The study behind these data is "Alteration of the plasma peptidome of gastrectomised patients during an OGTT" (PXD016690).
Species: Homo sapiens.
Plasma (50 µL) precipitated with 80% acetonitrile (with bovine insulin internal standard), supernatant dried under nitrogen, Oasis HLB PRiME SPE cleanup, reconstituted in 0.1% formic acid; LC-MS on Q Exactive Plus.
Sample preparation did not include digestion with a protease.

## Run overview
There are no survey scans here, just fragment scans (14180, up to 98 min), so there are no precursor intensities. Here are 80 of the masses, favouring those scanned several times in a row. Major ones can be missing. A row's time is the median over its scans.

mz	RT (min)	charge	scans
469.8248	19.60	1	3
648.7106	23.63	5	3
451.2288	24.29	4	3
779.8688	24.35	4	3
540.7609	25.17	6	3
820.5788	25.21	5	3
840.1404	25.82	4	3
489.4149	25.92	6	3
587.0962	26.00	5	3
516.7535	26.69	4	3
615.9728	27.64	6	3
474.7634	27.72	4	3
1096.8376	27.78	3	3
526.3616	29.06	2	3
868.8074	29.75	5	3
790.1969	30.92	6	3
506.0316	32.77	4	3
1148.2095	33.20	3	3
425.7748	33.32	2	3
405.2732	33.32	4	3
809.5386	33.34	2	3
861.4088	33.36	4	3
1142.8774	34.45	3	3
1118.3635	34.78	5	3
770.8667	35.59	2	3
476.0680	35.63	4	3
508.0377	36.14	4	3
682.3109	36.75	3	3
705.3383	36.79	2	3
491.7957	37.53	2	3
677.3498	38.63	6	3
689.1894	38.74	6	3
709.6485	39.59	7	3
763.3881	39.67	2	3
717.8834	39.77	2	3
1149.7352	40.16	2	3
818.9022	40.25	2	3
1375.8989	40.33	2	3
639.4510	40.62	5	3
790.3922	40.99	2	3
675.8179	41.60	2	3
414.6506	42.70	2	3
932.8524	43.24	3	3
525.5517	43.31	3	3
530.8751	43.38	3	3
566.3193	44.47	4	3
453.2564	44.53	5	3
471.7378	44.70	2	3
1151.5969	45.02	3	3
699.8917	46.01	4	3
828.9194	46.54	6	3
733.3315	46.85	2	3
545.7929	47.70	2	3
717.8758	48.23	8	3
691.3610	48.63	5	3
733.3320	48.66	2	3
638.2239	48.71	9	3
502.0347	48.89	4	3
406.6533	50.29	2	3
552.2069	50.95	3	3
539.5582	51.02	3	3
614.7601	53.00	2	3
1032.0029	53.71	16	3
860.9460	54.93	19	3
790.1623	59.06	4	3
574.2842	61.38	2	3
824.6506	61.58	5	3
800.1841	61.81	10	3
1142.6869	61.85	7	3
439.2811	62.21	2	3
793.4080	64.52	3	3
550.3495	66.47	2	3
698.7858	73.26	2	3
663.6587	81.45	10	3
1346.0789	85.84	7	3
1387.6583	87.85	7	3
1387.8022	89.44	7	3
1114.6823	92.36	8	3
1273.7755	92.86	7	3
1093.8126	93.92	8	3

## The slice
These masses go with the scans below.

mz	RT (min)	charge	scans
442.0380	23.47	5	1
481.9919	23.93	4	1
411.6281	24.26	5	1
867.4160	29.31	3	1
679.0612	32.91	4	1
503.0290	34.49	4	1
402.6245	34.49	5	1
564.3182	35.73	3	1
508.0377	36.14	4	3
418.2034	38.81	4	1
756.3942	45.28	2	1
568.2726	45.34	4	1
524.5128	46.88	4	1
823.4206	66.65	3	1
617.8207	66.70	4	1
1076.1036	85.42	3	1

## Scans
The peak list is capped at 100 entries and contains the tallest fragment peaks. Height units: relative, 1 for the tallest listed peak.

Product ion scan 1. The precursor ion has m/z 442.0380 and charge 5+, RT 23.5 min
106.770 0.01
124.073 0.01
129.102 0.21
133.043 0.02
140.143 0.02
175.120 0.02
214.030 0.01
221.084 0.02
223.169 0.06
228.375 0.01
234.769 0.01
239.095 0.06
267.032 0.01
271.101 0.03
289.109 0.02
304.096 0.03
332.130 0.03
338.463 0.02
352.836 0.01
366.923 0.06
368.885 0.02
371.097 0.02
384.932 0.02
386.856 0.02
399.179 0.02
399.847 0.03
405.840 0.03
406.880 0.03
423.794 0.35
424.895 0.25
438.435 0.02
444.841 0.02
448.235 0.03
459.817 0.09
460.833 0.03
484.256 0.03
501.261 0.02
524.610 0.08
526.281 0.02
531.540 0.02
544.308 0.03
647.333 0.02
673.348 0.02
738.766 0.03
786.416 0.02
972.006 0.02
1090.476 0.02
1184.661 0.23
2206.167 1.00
Identified fragments: parent at 2206.167; y10 at 1184.661; y14(3+) at 524.610; y3 at 448.235; y9(2+) at 544.308; Imm-C(cam) at 133.043; parent-H2O(5+) at 438.435; y1 at 175.120; y14(2+) at 786.416; y5 at 647.333
Top candidate: SGKSFKAGVC(cam)PPKKSAQC(cam)LR
Confidence: fairly high

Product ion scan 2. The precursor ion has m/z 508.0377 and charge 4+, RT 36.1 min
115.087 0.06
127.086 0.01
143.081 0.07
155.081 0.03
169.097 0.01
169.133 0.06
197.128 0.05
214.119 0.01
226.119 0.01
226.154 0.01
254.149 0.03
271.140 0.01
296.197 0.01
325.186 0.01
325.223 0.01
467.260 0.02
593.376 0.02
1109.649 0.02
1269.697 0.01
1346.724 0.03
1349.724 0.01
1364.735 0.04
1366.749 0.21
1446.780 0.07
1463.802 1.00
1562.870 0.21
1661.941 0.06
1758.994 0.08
Identified fragments: y12 at 1463.802; y11 at 1366.749; y13 at 1562.870; y15 at 1758.994; y12-NH3 at 1446.780; b2 at 143.081; y14 at 1661.941; a2 at 115.087; y3(2+) at 197.128; internal GPV at 254.149; internal GP at 155.081; b6 at 467.260; internal AGPV at 325.186; y10 at 1269.697; internal GP-CO at 127.086; internal AGP at 226.119; b4 at 271.140; b3 at 214.119; y11-NH3 at 1349.724; internal PVV at 296.197
Top candidate: AAAGPVVPPC(cam)PGRIRHFKV
Confidence: high

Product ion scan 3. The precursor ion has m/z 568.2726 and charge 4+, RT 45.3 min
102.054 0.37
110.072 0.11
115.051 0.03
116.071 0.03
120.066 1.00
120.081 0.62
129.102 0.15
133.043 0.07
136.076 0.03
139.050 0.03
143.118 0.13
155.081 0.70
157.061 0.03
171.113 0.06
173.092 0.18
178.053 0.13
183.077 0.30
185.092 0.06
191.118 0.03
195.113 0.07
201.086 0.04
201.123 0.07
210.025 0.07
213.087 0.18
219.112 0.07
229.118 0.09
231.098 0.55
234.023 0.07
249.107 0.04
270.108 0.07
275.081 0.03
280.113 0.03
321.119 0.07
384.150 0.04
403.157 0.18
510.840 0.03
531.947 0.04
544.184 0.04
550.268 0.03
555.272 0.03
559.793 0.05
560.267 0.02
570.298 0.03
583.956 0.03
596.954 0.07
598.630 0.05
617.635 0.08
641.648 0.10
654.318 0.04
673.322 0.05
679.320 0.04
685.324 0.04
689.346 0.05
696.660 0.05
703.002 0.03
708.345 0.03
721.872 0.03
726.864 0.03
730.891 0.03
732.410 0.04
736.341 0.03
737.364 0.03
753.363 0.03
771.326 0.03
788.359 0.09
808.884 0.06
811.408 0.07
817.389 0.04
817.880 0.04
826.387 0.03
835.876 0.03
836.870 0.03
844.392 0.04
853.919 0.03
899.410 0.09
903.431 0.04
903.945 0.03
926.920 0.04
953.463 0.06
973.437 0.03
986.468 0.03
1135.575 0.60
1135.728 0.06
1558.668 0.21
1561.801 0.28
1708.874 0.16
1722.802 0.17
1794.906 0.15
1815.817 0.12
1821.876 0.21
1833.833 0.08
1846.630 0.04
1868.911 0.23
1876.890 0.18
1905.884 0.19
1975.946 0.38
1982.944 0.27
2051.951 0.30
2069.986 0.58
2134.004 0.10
Identified fragments: y1 at 120.066; Imm-F at 120.081; y17 at 2069.986; y2-H2O at 231.098; a1 at 102.054; y17-H2O at 2051.951; b2-H2O at 183.077; y13 at 1561.801; y16 at 1982.944; y15 at 1868.911; b13-H2O at 1558.668; b16-NH3 at 1905.884; a2 at 173.092; y14 at 1708.874; internal AV-CO at 143.118; Imm-H at 110.072; b18-NH3 at 2134.004; internal VE at 229.118; b15-H2O at 1833.833; internal VE-CO at 201.123; internal FA at 219.112; b3-H2O at 270.108; Imm-C(cam) at 133.043; internal AV at 171.113; y11(2+) at 689.346; b5-H2O at 544.184; b2 at 201.086; b4-H2O at 384.150; y2 at 249.107; b14-NH3(2+) at 844.392; internal FA-CO at 191.118; y14(3+) at 570.298; internal NC(cam) at 275.081
Top candidate: EASNC(cam)FAIRHFENKFAVET
Confidence: high

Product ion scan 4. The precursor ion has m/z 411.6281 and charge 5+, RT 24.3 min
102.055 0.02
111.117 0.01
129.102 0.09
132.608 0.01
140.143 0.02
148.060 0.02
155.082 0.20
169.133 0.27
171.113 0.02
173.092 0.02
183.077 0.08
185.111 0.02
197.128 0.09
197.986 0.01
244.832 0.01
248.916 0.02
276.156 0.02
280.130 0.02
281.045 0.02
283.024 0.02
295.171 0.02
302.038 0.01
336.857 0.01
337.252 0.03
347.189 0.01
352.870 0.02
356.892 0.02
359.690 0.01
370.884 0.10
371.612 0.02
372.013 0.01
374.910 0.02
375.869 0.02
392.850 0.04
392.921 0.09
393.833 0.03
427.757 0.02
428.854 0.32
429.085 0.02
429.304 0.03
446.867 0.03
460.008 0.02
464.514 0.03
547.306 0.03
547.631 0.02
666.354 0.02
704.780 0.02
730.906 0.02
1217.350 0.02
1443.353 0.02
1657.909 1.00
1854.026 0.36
Identified fragments: y15 at 1657.909; y17 at 1854.026; internal PV-CO at 169.133; internal PV at 197.128; b2-H2O at 183.077; y1 at 148.060; y17(5+) at 371.612; a2 at 173.092; internal VA at 171.113; y5(2+) at 295.171; y2 at 276.156; y12(2+) at 666.354; a1 at 102.055; b3-H2O at 280.130; y6(2+) at 359.690; y3 at 347.189
Top candidate: EAPVPTKTKVAVDENKAKE
Confidence: fairly high

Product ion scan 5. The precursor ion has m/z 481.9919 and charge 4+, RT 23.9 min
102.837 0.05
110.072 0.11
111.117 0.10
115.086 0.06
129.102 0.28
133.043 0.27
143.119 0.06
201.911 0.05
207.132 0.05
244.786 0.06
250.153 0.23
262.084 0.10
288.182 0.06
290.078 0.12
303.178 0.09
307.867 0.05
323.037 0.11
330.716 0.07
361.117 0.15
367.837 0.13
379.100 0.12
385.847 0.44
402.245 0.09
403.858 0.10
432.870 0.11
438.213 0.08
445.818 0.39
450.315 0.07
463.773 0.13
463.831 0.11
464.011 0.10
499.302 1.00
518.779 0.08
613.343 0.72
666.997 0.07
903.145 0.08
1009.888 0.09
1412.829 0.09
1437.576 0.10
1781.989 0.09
Identified fragments: y4 at 499.302; y5 at 613.343; a1 at 133.043; y4(2+) at 250.153; b3 at 361.117; b2 at 290.078; a2 at 262.084; y3 at 402.245; y2 at 303.178; b12(3+) at 438.213
Top candidate: C(cam)EAVC(cam)GKPKNPANPVQR
Confidence: fairly high

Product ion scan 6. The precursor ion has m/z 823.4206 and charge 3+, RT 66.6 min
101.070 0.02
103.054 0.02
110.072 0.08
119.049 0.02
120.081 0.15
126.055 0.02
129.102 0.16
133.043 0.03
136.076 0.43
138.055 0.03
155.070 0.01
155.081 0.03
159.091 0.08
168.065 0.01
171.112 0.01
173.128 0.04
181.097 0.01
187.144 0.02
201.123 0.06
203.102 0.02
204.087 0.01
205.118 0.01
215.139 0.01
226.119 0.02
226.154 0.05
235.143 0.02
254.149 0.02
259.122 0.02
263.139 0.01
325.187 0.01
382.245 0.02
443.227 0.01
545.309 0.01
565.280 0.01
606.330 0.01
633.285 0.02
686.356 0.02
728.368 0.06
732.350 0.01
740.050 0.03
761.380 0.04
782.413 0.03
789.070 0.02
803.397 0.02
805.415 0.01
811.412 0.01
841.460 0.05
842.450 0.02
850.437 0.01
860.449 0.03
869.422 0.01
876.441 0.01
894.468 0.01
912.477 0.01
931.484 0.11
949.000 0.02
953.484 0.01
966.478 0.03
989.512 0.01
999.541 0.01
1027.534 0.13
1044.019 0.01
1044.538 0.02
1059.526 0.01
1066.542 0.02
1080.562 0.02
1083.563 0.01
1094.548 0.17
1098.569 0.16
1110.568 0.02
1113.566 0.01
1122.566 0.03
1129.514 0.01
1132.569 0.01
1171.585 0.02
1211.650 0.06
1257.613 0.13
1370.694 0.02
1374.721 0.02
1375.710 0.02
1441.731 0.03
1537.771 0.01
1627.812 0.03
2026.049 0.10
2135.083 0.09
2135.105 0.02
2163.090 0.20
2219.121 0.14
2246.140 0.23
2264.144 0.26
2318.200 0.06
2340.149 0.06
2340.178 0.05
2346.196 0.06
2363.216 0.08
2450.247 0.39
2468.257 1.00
Identified fragments: parent at 2468.257; Imm-Y at 136.076; b19 at 2264.144; b19-H2O at 2246.140; b18 at 2163.090; b10 at 1094.548; y9 at 1098.569; b11 at 1257.613; y8 at 1027.534; b9 at 931.484; b17 at 2026.049; Imm-W at 159.091; b20 at 2363.216; Imm-H at 110.072; y6 at 728.368; y10 at 1211.650; b20-NH3 at 2346.196; internal TV at 201.123; y20 at 2340.178; y7 at 841.460; b2 at 226.154; internal TV-CO at 173.128; b7 at 761.380; b8 at 860.449; internal PG at 155.081; b13 at 1441.731; b14 at 1627.812; internal PGV at 254.149; b8-H2O at 842.450; b16(2+) at 949.000; y11 at 1374.721; internal PGVYTD at 633.285; a18 at 2135.105; b12 at 1370.694; internal VY-CO at 235.143; b4 at 382.245; y9-H2O at 1080.562; y17(2+) at 1044.019; b14-H2O(2+) at 805.415; internal VA at 171.112; internal VY at 263.139; y12 at 1537.771; y16-H2O(2+) at 953.484; y10(2+) at 606.330; b19(2+) at 1132.569; y2 at 205.118; y4 at 443.227; b5 at 545.309
Top candidate: KPGVYTDVAYYLAWIREHTVS
Confidence: fairly high

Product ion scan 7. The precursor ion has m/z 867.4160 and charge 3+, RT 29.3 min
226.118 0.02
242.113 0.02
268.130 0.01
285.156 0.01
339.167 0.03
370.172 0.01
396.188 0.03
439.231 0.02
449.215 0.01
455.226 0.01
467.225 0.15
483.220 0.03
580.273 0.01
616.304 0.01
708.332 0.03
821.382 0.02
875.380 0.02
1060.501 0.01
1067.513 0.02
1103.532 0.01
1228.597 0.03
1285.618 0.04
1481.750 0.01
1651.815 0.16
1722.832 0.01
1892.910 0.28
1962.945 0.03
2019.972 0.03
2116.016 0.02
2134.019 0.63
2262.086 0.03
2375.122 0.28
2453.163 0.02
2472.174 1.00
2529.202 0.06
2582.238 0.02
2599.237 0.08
Identified fragments: y23 at 2472.174; y19 at 2134.019; y22 at 2375.122; b5 at 467.225; internal PSPG at 339.167; y12(2+) at 708.332; y19(2+) at 1067.513; y14-NH3(2+) at 821.382; y19-H2O at 2116.016; a5 at 439.231; internal SPG at 242.113; b2 at 226.118; b23 at 2453.163; a3 at 285.156; b5-H2O at 449.215
Top candidate: QPSPGSTLSSSRSVELNGFM(ox)AFRE
Confidence: low

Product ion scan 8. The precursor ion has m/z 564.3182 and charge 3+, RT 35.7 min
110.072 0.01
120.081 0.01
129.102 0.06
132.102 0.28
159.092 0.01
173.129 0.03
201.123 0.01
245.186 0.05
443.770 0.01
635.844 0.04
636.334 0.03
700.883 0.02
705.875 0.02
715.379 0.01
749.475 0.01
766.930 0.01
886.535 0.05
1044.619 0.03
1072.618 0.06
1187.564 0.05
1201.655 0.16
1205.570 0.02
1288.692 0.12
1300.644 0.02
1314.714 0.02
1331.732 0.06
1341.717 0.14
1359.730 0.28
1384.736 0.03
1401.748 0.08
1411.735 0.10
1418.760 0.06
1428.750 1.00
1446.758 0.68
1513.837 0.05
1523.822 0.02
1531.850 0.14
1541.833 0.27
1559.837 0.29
Identified fragments: b12-H2O at 1428.750; b12 at 1446.758; b13 at 1559.837; b11 at 1359.730; y1 at 132.102; b13-H2O at 1541.833; b9 at 1201.655; b11-H2O at 1341.717; a13 at 1531.850; b10 at 1288.692; a12 at 1418.760; a11 at 1331.732; b8 at 1072.618; y2 at 245.186; b7 at 886.535; b10-H2O(2+) at 635.844; a8 at 1044.619; b10-NH3(2+) at 636.334; internal SL-CO at 173.129; Imm-H at 110.072; internal SL at 201.123; Imm-W at 159.092; b6 at 749.475; b7(2+) at 443.770; b12-NH3(2+) at 715.379
Top candidate: KITHRIHWESASLL
Confidence: high

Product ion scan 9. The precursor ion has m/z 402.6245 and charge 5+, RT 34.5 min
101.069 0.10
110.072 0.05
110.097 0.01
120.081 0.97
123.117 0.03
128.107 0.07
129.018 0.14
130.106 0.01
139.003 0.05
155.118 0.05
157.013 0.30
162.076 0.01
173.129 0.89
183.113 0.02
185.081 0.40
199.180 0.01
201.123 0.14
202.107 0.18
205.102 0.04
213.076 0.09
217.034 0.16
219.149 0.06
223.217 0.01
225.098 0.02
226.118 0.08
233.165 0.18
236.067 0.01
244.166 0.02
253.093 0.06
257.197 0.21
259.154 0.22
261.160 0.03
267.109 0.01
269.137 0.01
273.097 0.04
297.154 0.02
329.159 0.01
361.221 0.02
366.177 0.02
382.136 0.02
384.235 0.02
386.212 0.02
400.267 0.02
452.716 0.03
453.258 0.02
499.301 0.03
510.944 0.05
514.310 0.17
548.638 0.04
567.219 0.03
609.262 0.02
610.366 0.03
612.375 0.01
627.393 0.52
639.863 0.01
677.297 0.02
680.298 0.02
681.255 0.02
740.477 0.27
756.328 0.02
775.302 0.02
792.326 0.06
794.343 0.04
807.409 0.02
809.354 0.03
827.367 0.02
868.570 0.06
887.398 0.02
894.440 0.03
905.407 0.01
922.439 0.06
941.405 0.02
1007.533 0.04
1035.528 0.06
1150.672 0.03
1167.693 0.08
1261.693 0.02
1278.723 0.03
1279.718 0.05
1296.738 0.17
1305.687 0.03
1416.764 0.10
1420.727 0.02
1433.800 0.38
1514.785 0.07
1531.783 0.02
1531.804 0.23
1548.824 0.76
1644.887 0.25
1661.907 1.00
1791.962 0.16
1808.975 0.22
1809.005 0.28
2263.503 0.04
Identified fragments: y14 at 1661.907; Imm-F at 120.081; a2 at 173.129; y13 at 1548.824; y5 at 627.393; y12 at 1433.800; y6 at 740.477; y14-NH3 at 1644.887; y13-NH3 at 1531.804; y15 at 1808.975; internal FL-CO at 233.165; y4 at 514.310; y11 at 1296.738; y15-NH3 at 1791.962; b2 at 201.123; y12-NH3 at 1416.764; y10 at 1167.693; internal DH at 253.093; y7 at 868.570; Imm-H at 110.072; y11-NH3 at 1279.718; y5-NH3 at 610.366; internal FL at 261.160; y10-NH3 at 1150.672; y11-H2O at 1278.723; internal LDH at 366.177; internal LNR at 384.235; internal DHE at 382.136; b2-H2O at 183.113; y2 at 244.166; internal DH-CO at 225.098; y3 at 400.267; internal HE at 267.109; y11-H2O(2+) at 639.863
Top candidate: TVFLDHENANKILNRPK
Confidence: high

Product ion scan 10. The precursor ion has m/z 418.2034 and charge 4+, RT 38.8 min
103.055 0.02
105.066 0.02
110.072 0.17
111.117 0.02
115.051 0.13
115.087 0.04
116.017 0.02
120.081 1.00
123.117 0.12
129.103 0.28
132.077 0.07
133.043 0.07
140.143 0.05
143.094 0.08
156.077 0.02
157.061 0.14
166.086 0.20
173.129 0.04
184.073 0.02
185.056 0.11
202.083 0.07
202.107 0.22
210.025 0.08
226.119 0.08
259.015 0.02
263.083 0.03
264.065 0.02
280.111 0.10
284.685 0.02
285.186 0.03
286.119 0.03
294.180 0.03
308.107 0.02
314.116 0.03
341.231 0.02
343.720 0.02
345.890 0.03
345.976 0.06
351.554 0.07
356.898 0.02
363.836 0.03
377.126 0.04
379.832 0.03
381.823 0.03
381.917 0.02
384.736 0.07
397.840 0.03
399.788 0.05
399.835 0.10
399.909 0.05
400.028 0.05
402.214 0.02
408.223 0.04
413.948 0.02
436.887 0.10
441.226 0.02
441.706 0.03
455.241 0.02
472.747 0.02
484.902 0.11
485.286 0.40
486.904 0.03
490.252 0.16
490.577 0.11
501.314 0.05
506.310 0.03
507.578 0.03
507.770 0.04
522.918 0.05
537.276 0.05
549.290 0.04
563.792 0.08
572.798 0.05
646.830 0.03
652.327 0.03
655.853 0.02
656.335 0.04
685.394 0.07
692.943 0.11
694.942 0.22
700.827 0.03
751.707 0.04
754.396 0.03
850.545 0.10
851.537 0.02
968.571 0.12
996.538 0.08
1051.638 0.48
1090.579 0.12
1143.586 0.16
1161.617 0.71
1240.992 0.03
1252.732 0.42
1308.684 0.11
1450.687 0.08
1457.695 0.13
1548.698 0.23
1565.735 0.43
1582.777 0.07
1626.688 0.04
Identified fragments: Imm-F at 120.081; y9 at 1161.617; y12-NH3 at 1565.735; y1 at 166.086; Imm-H at 110.072; y11(3+) at 490.252; y8 at 1090.579; y10 at 1308.684; b2-NH3 at 185.056; y11-H2O at 1450.687; b2 at 202.083; Imm-C(cam) at 133.043; y12 at 1582.777; y4 at 537.276; y9-NH3(2+) at 572.798; y3 at 408.223; y2 at 294.180; internal AIR at 341.231; parent-NH3(4+) at 413.948; b2-H2O at 184.073
Top candidate: SNC(cam)FAIRHFENKF
Confidence: high

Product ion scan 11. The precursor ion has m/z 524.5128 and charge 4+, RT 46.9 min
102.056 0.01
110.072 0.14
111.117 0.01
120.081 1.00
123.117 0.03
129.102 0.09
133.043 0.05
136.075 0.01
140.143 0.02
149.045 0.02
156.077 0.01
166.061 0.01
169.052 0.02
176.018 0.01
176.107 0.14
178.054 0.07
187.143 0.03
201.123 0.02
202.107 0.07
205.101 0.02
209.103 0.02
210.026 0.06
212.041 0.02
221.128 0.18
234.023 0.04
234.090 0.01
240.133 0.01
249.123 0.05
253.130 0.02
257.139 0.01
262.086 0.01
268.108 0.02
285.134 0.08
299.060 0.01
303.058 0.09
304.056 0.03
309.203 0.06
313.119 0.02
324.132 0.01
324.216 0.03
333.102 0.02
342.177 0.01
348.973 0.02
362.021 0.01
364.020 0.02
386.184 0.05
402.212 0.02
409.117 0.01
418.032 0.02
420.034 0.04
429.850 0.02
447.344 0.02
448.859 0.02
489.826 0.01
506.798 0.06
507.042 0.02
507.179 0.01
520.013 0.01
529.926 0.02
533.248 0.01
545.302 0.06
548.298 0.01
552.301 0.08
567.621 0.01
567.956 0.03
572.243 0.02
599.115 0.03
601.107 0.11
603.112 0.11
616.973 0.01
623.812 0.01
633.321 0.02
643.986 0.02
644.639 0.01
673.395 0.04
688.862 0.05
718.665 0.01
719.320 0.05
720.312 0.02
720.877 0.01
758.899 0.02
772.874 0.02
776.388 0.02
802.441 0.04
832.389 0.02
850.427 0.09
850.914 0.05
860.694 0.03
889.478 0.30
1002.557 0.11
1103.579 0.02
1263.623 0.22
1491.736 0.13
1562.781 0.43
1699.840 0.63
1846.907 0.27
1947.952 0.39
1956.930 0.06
Identified fragments: Imm-F at 120.081; y14 at 1699.840; y13 at 1562.781; y16 at 1947.952; y7 at 889.478; y15 at 1846.907; y10 at 1263.623; a2 at 221.128; Imm-H at 110.072; y12 at 1491.736; y8 at 1002.557; y14(2+) at 850.427; internal FH at 285.134; y9(2+) at 552.301; y4 at 545.302; Imm-C(cam) at 133.043; internal TFH at 386.184; b6 at 719.320; b2 at 249.123; y11(2+) at 688.862; y5 at 673.395; y6 at 802.441; internal HA at 209.103; internal LS at 201.123; b7 at 832.389; parent-H2O(4+) at 520.013; internal FH-CO at 257.139; internal HAD at 324.132; y10-NH3(2+) at 623.812; b4 at 533.248; internal C(cam)T-CO at 234.090; Imm-E at 102.056; internal C(cam)T at 262.086
Top candidate: FTFHADIC(cam)TLSEKERQI
Confidence: high

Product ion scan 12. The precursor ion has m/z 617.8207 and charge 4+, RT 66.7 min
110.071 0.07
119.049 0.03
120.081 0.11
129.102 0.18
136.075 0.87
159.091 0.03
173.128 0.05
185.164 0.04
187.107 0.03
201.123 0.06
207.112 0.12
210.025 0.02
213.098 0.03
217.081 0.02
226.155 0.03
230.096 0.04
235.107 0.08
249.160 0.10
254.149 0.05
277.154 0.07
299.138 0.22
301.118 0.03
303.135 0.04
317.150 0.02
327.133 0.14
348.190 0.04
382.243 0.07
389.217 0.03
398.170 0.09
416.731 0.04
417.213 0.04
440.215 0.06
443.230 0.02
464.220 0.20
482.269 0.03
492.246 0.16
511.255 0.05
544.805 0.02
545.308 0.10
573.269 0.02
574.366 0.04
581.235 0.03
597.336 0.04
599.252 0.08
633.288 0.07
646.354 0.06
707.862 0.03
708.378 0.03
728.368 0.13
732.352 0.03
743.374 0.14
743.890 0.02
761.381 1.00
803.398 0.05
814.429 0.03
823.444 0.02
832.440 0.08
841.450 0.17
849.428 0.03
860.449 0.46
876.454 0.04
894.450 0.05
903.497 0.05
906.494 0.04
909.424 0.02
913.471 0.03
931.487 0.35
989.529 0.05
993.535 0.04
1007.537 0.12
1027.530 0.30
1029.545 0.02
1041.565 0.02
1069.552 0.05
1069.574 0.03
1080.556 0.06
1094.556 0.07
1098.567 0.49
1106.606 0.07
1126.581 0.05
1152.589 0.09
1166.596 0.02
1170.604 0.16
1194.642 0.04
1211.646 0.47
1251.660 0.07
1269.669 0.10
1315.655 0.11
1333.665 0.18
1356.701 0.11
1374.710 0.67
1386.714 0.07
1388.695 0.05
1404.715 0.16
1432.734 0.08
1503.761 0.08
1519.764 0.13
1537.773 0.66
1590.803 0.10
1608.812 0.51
Same neutral mass as scan 6, at another charge and at about the same time. Shared peaks include that scan's b10, y6, y7, y8, y9, y10, y11 and y12.
Identified fragments: b7 at 761.381; Imm-Y at 136.075; y11 at 1374.710; y12 at 1537.773; y13 at 1608.812; y9 at 1098.567; y10 at 1211.646; b8 at 860.449; b9 at 931.487; y8 at 1027.530; internal YY-CO at 299.138; y7 at 841.450; b7-H2O at 743.374; internal YY at 327.133; y12-H2O at 1519.764; y6 at 728.368; internal AY-CO at 207.112; y11-H2O at 1356.701; y13-H2O at 1590.803; b5 at 545.308; internal YL-CO at 249.160; internal AYY at 398.170; internal AY at 235.107; b4 at 382.243; internal PGVYTD at 633.288; Imm-H at 110.071; internal YL at 277.154; b10 at 1094.556; b6 at 646.354; internal TV at 201.123; y9-H2O at 1080.556; internal YYL at 440.215; a9 at 903.497; internal TV-CO at 173.128; internal PGV at 254.149; internal AYYL at 511.255; internal PGVY at 417.213; internal YLA at 348.190; Imm-W at 159.091; y2-H2O at 187.107; b2 at 226.155; b9-H2O at 913.471; internal TD at 217.081; y7-H2O at 823.444
Top candidate: KPGVYTDVAYYLAWIREHTVS
Confidence: high

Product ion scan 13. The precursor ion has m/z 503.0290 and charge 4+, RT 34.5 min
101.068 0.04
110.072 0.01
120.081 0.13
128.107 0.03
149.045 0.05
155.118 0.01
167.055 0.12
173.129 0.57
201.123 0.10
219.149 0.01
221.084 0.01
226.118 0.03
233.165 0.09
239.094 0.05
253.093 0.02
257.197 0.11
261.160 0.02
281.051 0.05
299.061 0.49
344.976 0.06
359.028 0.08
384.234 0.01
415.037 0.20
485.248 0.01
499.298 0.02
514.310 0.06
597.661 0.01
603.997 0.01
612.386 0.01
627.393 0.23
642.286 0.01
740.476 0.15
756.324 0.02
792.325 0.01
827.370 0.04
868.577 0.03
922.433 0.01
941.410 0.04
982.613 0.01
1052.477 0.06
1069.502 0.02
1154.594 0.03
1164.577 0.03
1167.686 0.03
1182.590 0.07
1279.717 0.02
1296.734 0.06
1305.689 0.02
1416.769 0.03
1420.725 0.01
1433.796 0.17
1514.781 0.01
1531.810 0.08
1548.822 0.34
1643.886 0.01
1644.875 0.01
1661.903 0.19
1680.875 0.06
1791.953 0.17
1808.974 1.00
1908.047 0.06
Same neutral mass as scan 9, at another charge and at about the same time. Shared peaks include that scan's y6, y7, y10, y11, y12, y13, y14 and y15.
Identified fragments: y15 at 1808.974; a2 at 173.129; y13 at 1548.822; y5 at 627.393; y14 at 1661.903; y15-NH3 at 1791.953; y12 at 1433.796; y6 at 740.476; Imm-F at 120.081; b2 at 201.123; internal FL-CO at 233.165; y11 at 1296.734; y16 at 1908.047; y4 at 514.310; y12-NH3 at 1416.769; y7 at 868.577; y10 at 1167.686; internal FL at 261.160; y11-NH3 at 1279.717; internal DH at 253.093; y8 at 982.613; y14-NH3 at 1644.875; Imm-H at 110.072; internal LNR at 384.234; y14-H2O at 1643.886
Top candidate: TVFLDHENANKILNRPK
Confidence: high

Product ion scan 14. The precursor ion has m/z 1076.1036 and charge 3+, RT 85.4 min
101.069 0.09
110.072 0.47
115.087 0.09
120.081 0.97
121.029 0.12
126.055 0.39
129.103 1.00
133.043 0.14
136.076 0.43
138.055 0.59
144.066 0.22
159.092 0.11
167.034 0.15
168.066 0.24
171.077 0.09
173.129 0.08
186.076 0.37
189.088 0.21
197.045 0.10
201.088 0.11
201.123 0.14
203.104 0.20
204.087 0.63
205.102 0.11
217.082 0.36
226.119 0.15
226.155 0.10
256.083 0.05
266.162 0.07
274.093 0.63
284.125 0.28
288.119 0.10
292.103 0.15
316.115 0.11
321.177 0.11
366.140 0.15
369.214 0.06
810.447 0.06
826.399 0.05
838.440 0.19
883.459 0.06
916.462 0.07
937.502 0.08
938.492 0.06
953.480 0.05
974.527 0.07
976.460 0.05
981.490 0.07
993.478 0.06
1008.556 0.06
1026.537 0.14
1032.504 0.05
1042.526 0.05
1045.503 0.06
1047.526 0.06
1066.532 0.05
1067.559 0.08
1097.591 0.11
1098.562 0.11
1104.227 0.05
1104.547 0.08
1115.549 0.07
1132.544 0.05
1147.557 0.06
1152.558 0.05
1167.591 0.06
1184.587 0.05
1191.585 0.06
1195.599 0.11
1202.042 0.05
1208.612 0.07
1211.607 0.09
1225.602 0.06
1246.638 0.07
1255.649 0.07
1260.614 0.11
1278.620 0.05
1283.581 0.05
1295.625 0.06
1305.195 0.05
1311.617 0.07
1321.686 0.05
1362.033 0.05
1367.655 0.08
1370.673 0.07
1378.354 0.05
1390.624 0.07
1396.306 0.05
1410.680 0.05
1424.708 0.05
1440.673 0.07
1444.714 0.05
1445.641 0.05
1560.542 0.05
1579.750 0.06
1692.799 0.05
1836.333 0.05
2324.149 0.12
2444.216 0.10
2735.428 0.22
Identified fragments: no assignments
Top candidate: no reliable match

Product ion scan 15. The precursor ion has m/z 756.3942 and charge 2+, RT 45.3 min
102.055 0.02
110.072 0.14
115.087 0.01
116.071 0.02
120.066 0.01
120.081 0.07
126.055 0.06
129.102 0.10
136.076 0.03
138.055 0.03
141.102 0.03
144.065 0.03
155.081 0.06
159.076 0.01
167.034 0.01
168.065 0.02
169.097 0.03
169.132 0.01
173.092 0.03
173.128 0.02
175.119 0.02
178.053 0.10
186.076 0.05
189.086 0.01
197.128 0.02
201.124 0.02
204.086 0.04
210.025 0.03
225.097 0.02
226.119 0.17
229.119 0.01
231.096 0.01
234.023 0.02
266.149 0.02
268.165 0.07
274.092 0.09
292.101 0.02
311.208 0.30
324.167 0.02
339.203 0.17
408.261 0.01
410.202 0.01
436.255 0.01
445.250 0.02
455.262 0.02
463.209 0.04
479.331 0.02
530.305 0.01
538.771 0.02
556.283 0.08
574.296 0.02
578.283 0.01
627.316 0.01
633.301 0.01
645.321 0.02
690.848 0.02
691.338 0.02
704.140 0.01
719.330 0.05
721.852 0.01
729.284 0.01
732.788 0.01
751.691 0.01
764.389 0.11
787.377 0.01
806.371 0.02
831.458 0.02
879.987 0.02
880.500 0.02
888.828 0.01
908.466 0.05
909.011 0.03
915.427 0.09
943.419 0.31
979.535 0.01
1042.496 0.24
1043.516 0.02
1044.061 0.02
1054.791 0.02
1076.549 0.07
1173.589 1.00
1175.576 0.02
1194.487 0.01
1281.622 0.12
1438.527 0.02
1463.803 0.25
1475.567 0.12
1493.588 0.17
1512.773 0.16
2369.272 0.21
Identified fragments: y12 at 1173.589; a4 at 311.208; b4 at 339.203; b3 at 226.119; Imm-H at 110.072; b14 at 1281.622; y7 at 764.389; internal PGL at 268.165; b2 at 169.097; a2 at 141.102; b15(2+) at 690.848; y11(2+) at 538.771; y4 at 455.262; internal PPA at 266.149; internal SHV at 324.167; a5 at 408.261; internal PPDSHV at 633.301; internal PPAGS at 410.202; b5 at 436.255
Top candidate: APGLPPAGSPPDSHVL
Confidence: high

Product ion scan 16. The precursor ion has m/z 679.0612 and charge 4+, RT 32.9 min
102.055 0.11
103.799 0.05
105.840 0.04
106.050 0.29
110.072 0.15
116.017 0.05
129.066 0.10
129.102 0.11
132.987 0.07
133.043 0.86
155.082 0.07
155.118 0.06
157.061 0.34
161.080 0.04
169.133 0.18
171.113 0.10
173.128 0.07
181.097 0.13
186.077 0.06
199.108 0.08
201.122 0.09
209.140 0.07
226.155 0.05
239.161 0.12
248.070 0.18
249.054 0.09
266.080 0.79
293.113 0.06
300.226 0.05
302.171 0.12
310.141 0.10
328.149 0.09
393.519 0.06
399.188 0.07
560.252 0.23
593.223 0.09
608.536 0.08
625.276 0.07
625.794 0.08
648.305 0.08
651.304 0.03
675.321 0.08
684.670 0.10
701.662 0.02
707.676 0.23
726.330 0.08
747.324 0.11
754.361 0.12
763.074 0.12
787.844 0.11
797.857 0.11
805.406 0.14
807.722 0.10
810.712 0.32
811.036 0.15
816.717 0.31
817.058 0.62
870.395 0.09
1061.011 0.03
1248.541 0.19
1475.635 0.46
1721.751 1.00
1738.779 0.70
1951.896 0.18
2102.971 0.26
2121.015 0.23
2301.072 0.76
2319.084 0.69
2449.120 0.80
Identified fragments: b15 at 1721.751; Imm-C(cam) at 133.043; y2 at 266.080; b21-H2O at 2301.072; b21 at 2319.084; b22(3+) 13C at 817.058; b13-H2O at 1475.635; b22(3+) at 816.717; y1 at 106.050; b19-H2O at 2102.971; b19(3+) at 707.676; b19 at 2121.015; b9(2+) at 560.252; b10 at 1248.541; y2-H2O at 248.070; Imm-H at 110.072; internal PT-H2O at 181.097; b14-H2O(2+) at 787.844; Imm-E at 102.055; y15(2+) at 797.857; b13(2+) at 747.324; internal VA at 171.113; internal PTE-H2O at 310.141; internal PTE at 328.149; y5 at 593.223; internal VT at 201.122; internal PT at 199.108; internal VT-CO at 173.128; internal APTE at 399.188; b19(2+) at 1061.011
Top candidate: RSYSC(cam)QVTHEGSTVEKTVAPTEC(cam)S
Confidence: fairly high

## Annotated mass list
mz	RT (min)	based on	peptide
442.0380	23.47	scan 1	SGKSFKAGVC(cam)PPKKSAQC(cam)LR
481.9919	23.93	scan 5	C(cam)EAVC(cam)GKPKNPANPVQR
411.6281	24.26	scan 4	EAPVPTKTKVAVDENKAKE
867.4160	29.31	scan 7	QPSPGSTLSSSRSVELNGFM(ox)AFRE (uncertain)
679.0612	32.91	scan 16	RSYSC(cam)QVTHEGSTVEKTVAPTEC(cam)S
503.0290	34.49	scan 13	TVFLDHENANKILNRPK
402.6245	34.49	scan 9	TVFLDHENANKILNRPK
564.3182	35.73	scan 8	KITHRIHWESASLL
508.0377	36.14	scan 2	AAAGPVVPPC(cam)PGRIRHFKV
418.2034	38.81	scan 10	SNC(cam)FAIRHFENKF
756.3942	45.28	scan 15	APGLPPAGSPPDSHVL
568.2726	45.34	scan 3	EASNC(cam)FAIRHFENKFAVET
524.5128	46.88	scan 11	FTFHADIC(cam)TLSEKERQI
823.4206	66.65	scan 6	KPGVYTDVAYYLAWIREHTVS
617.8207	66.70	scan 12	KPGVYTDVAYYLAWIREHTVS
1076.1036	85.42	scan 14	unknown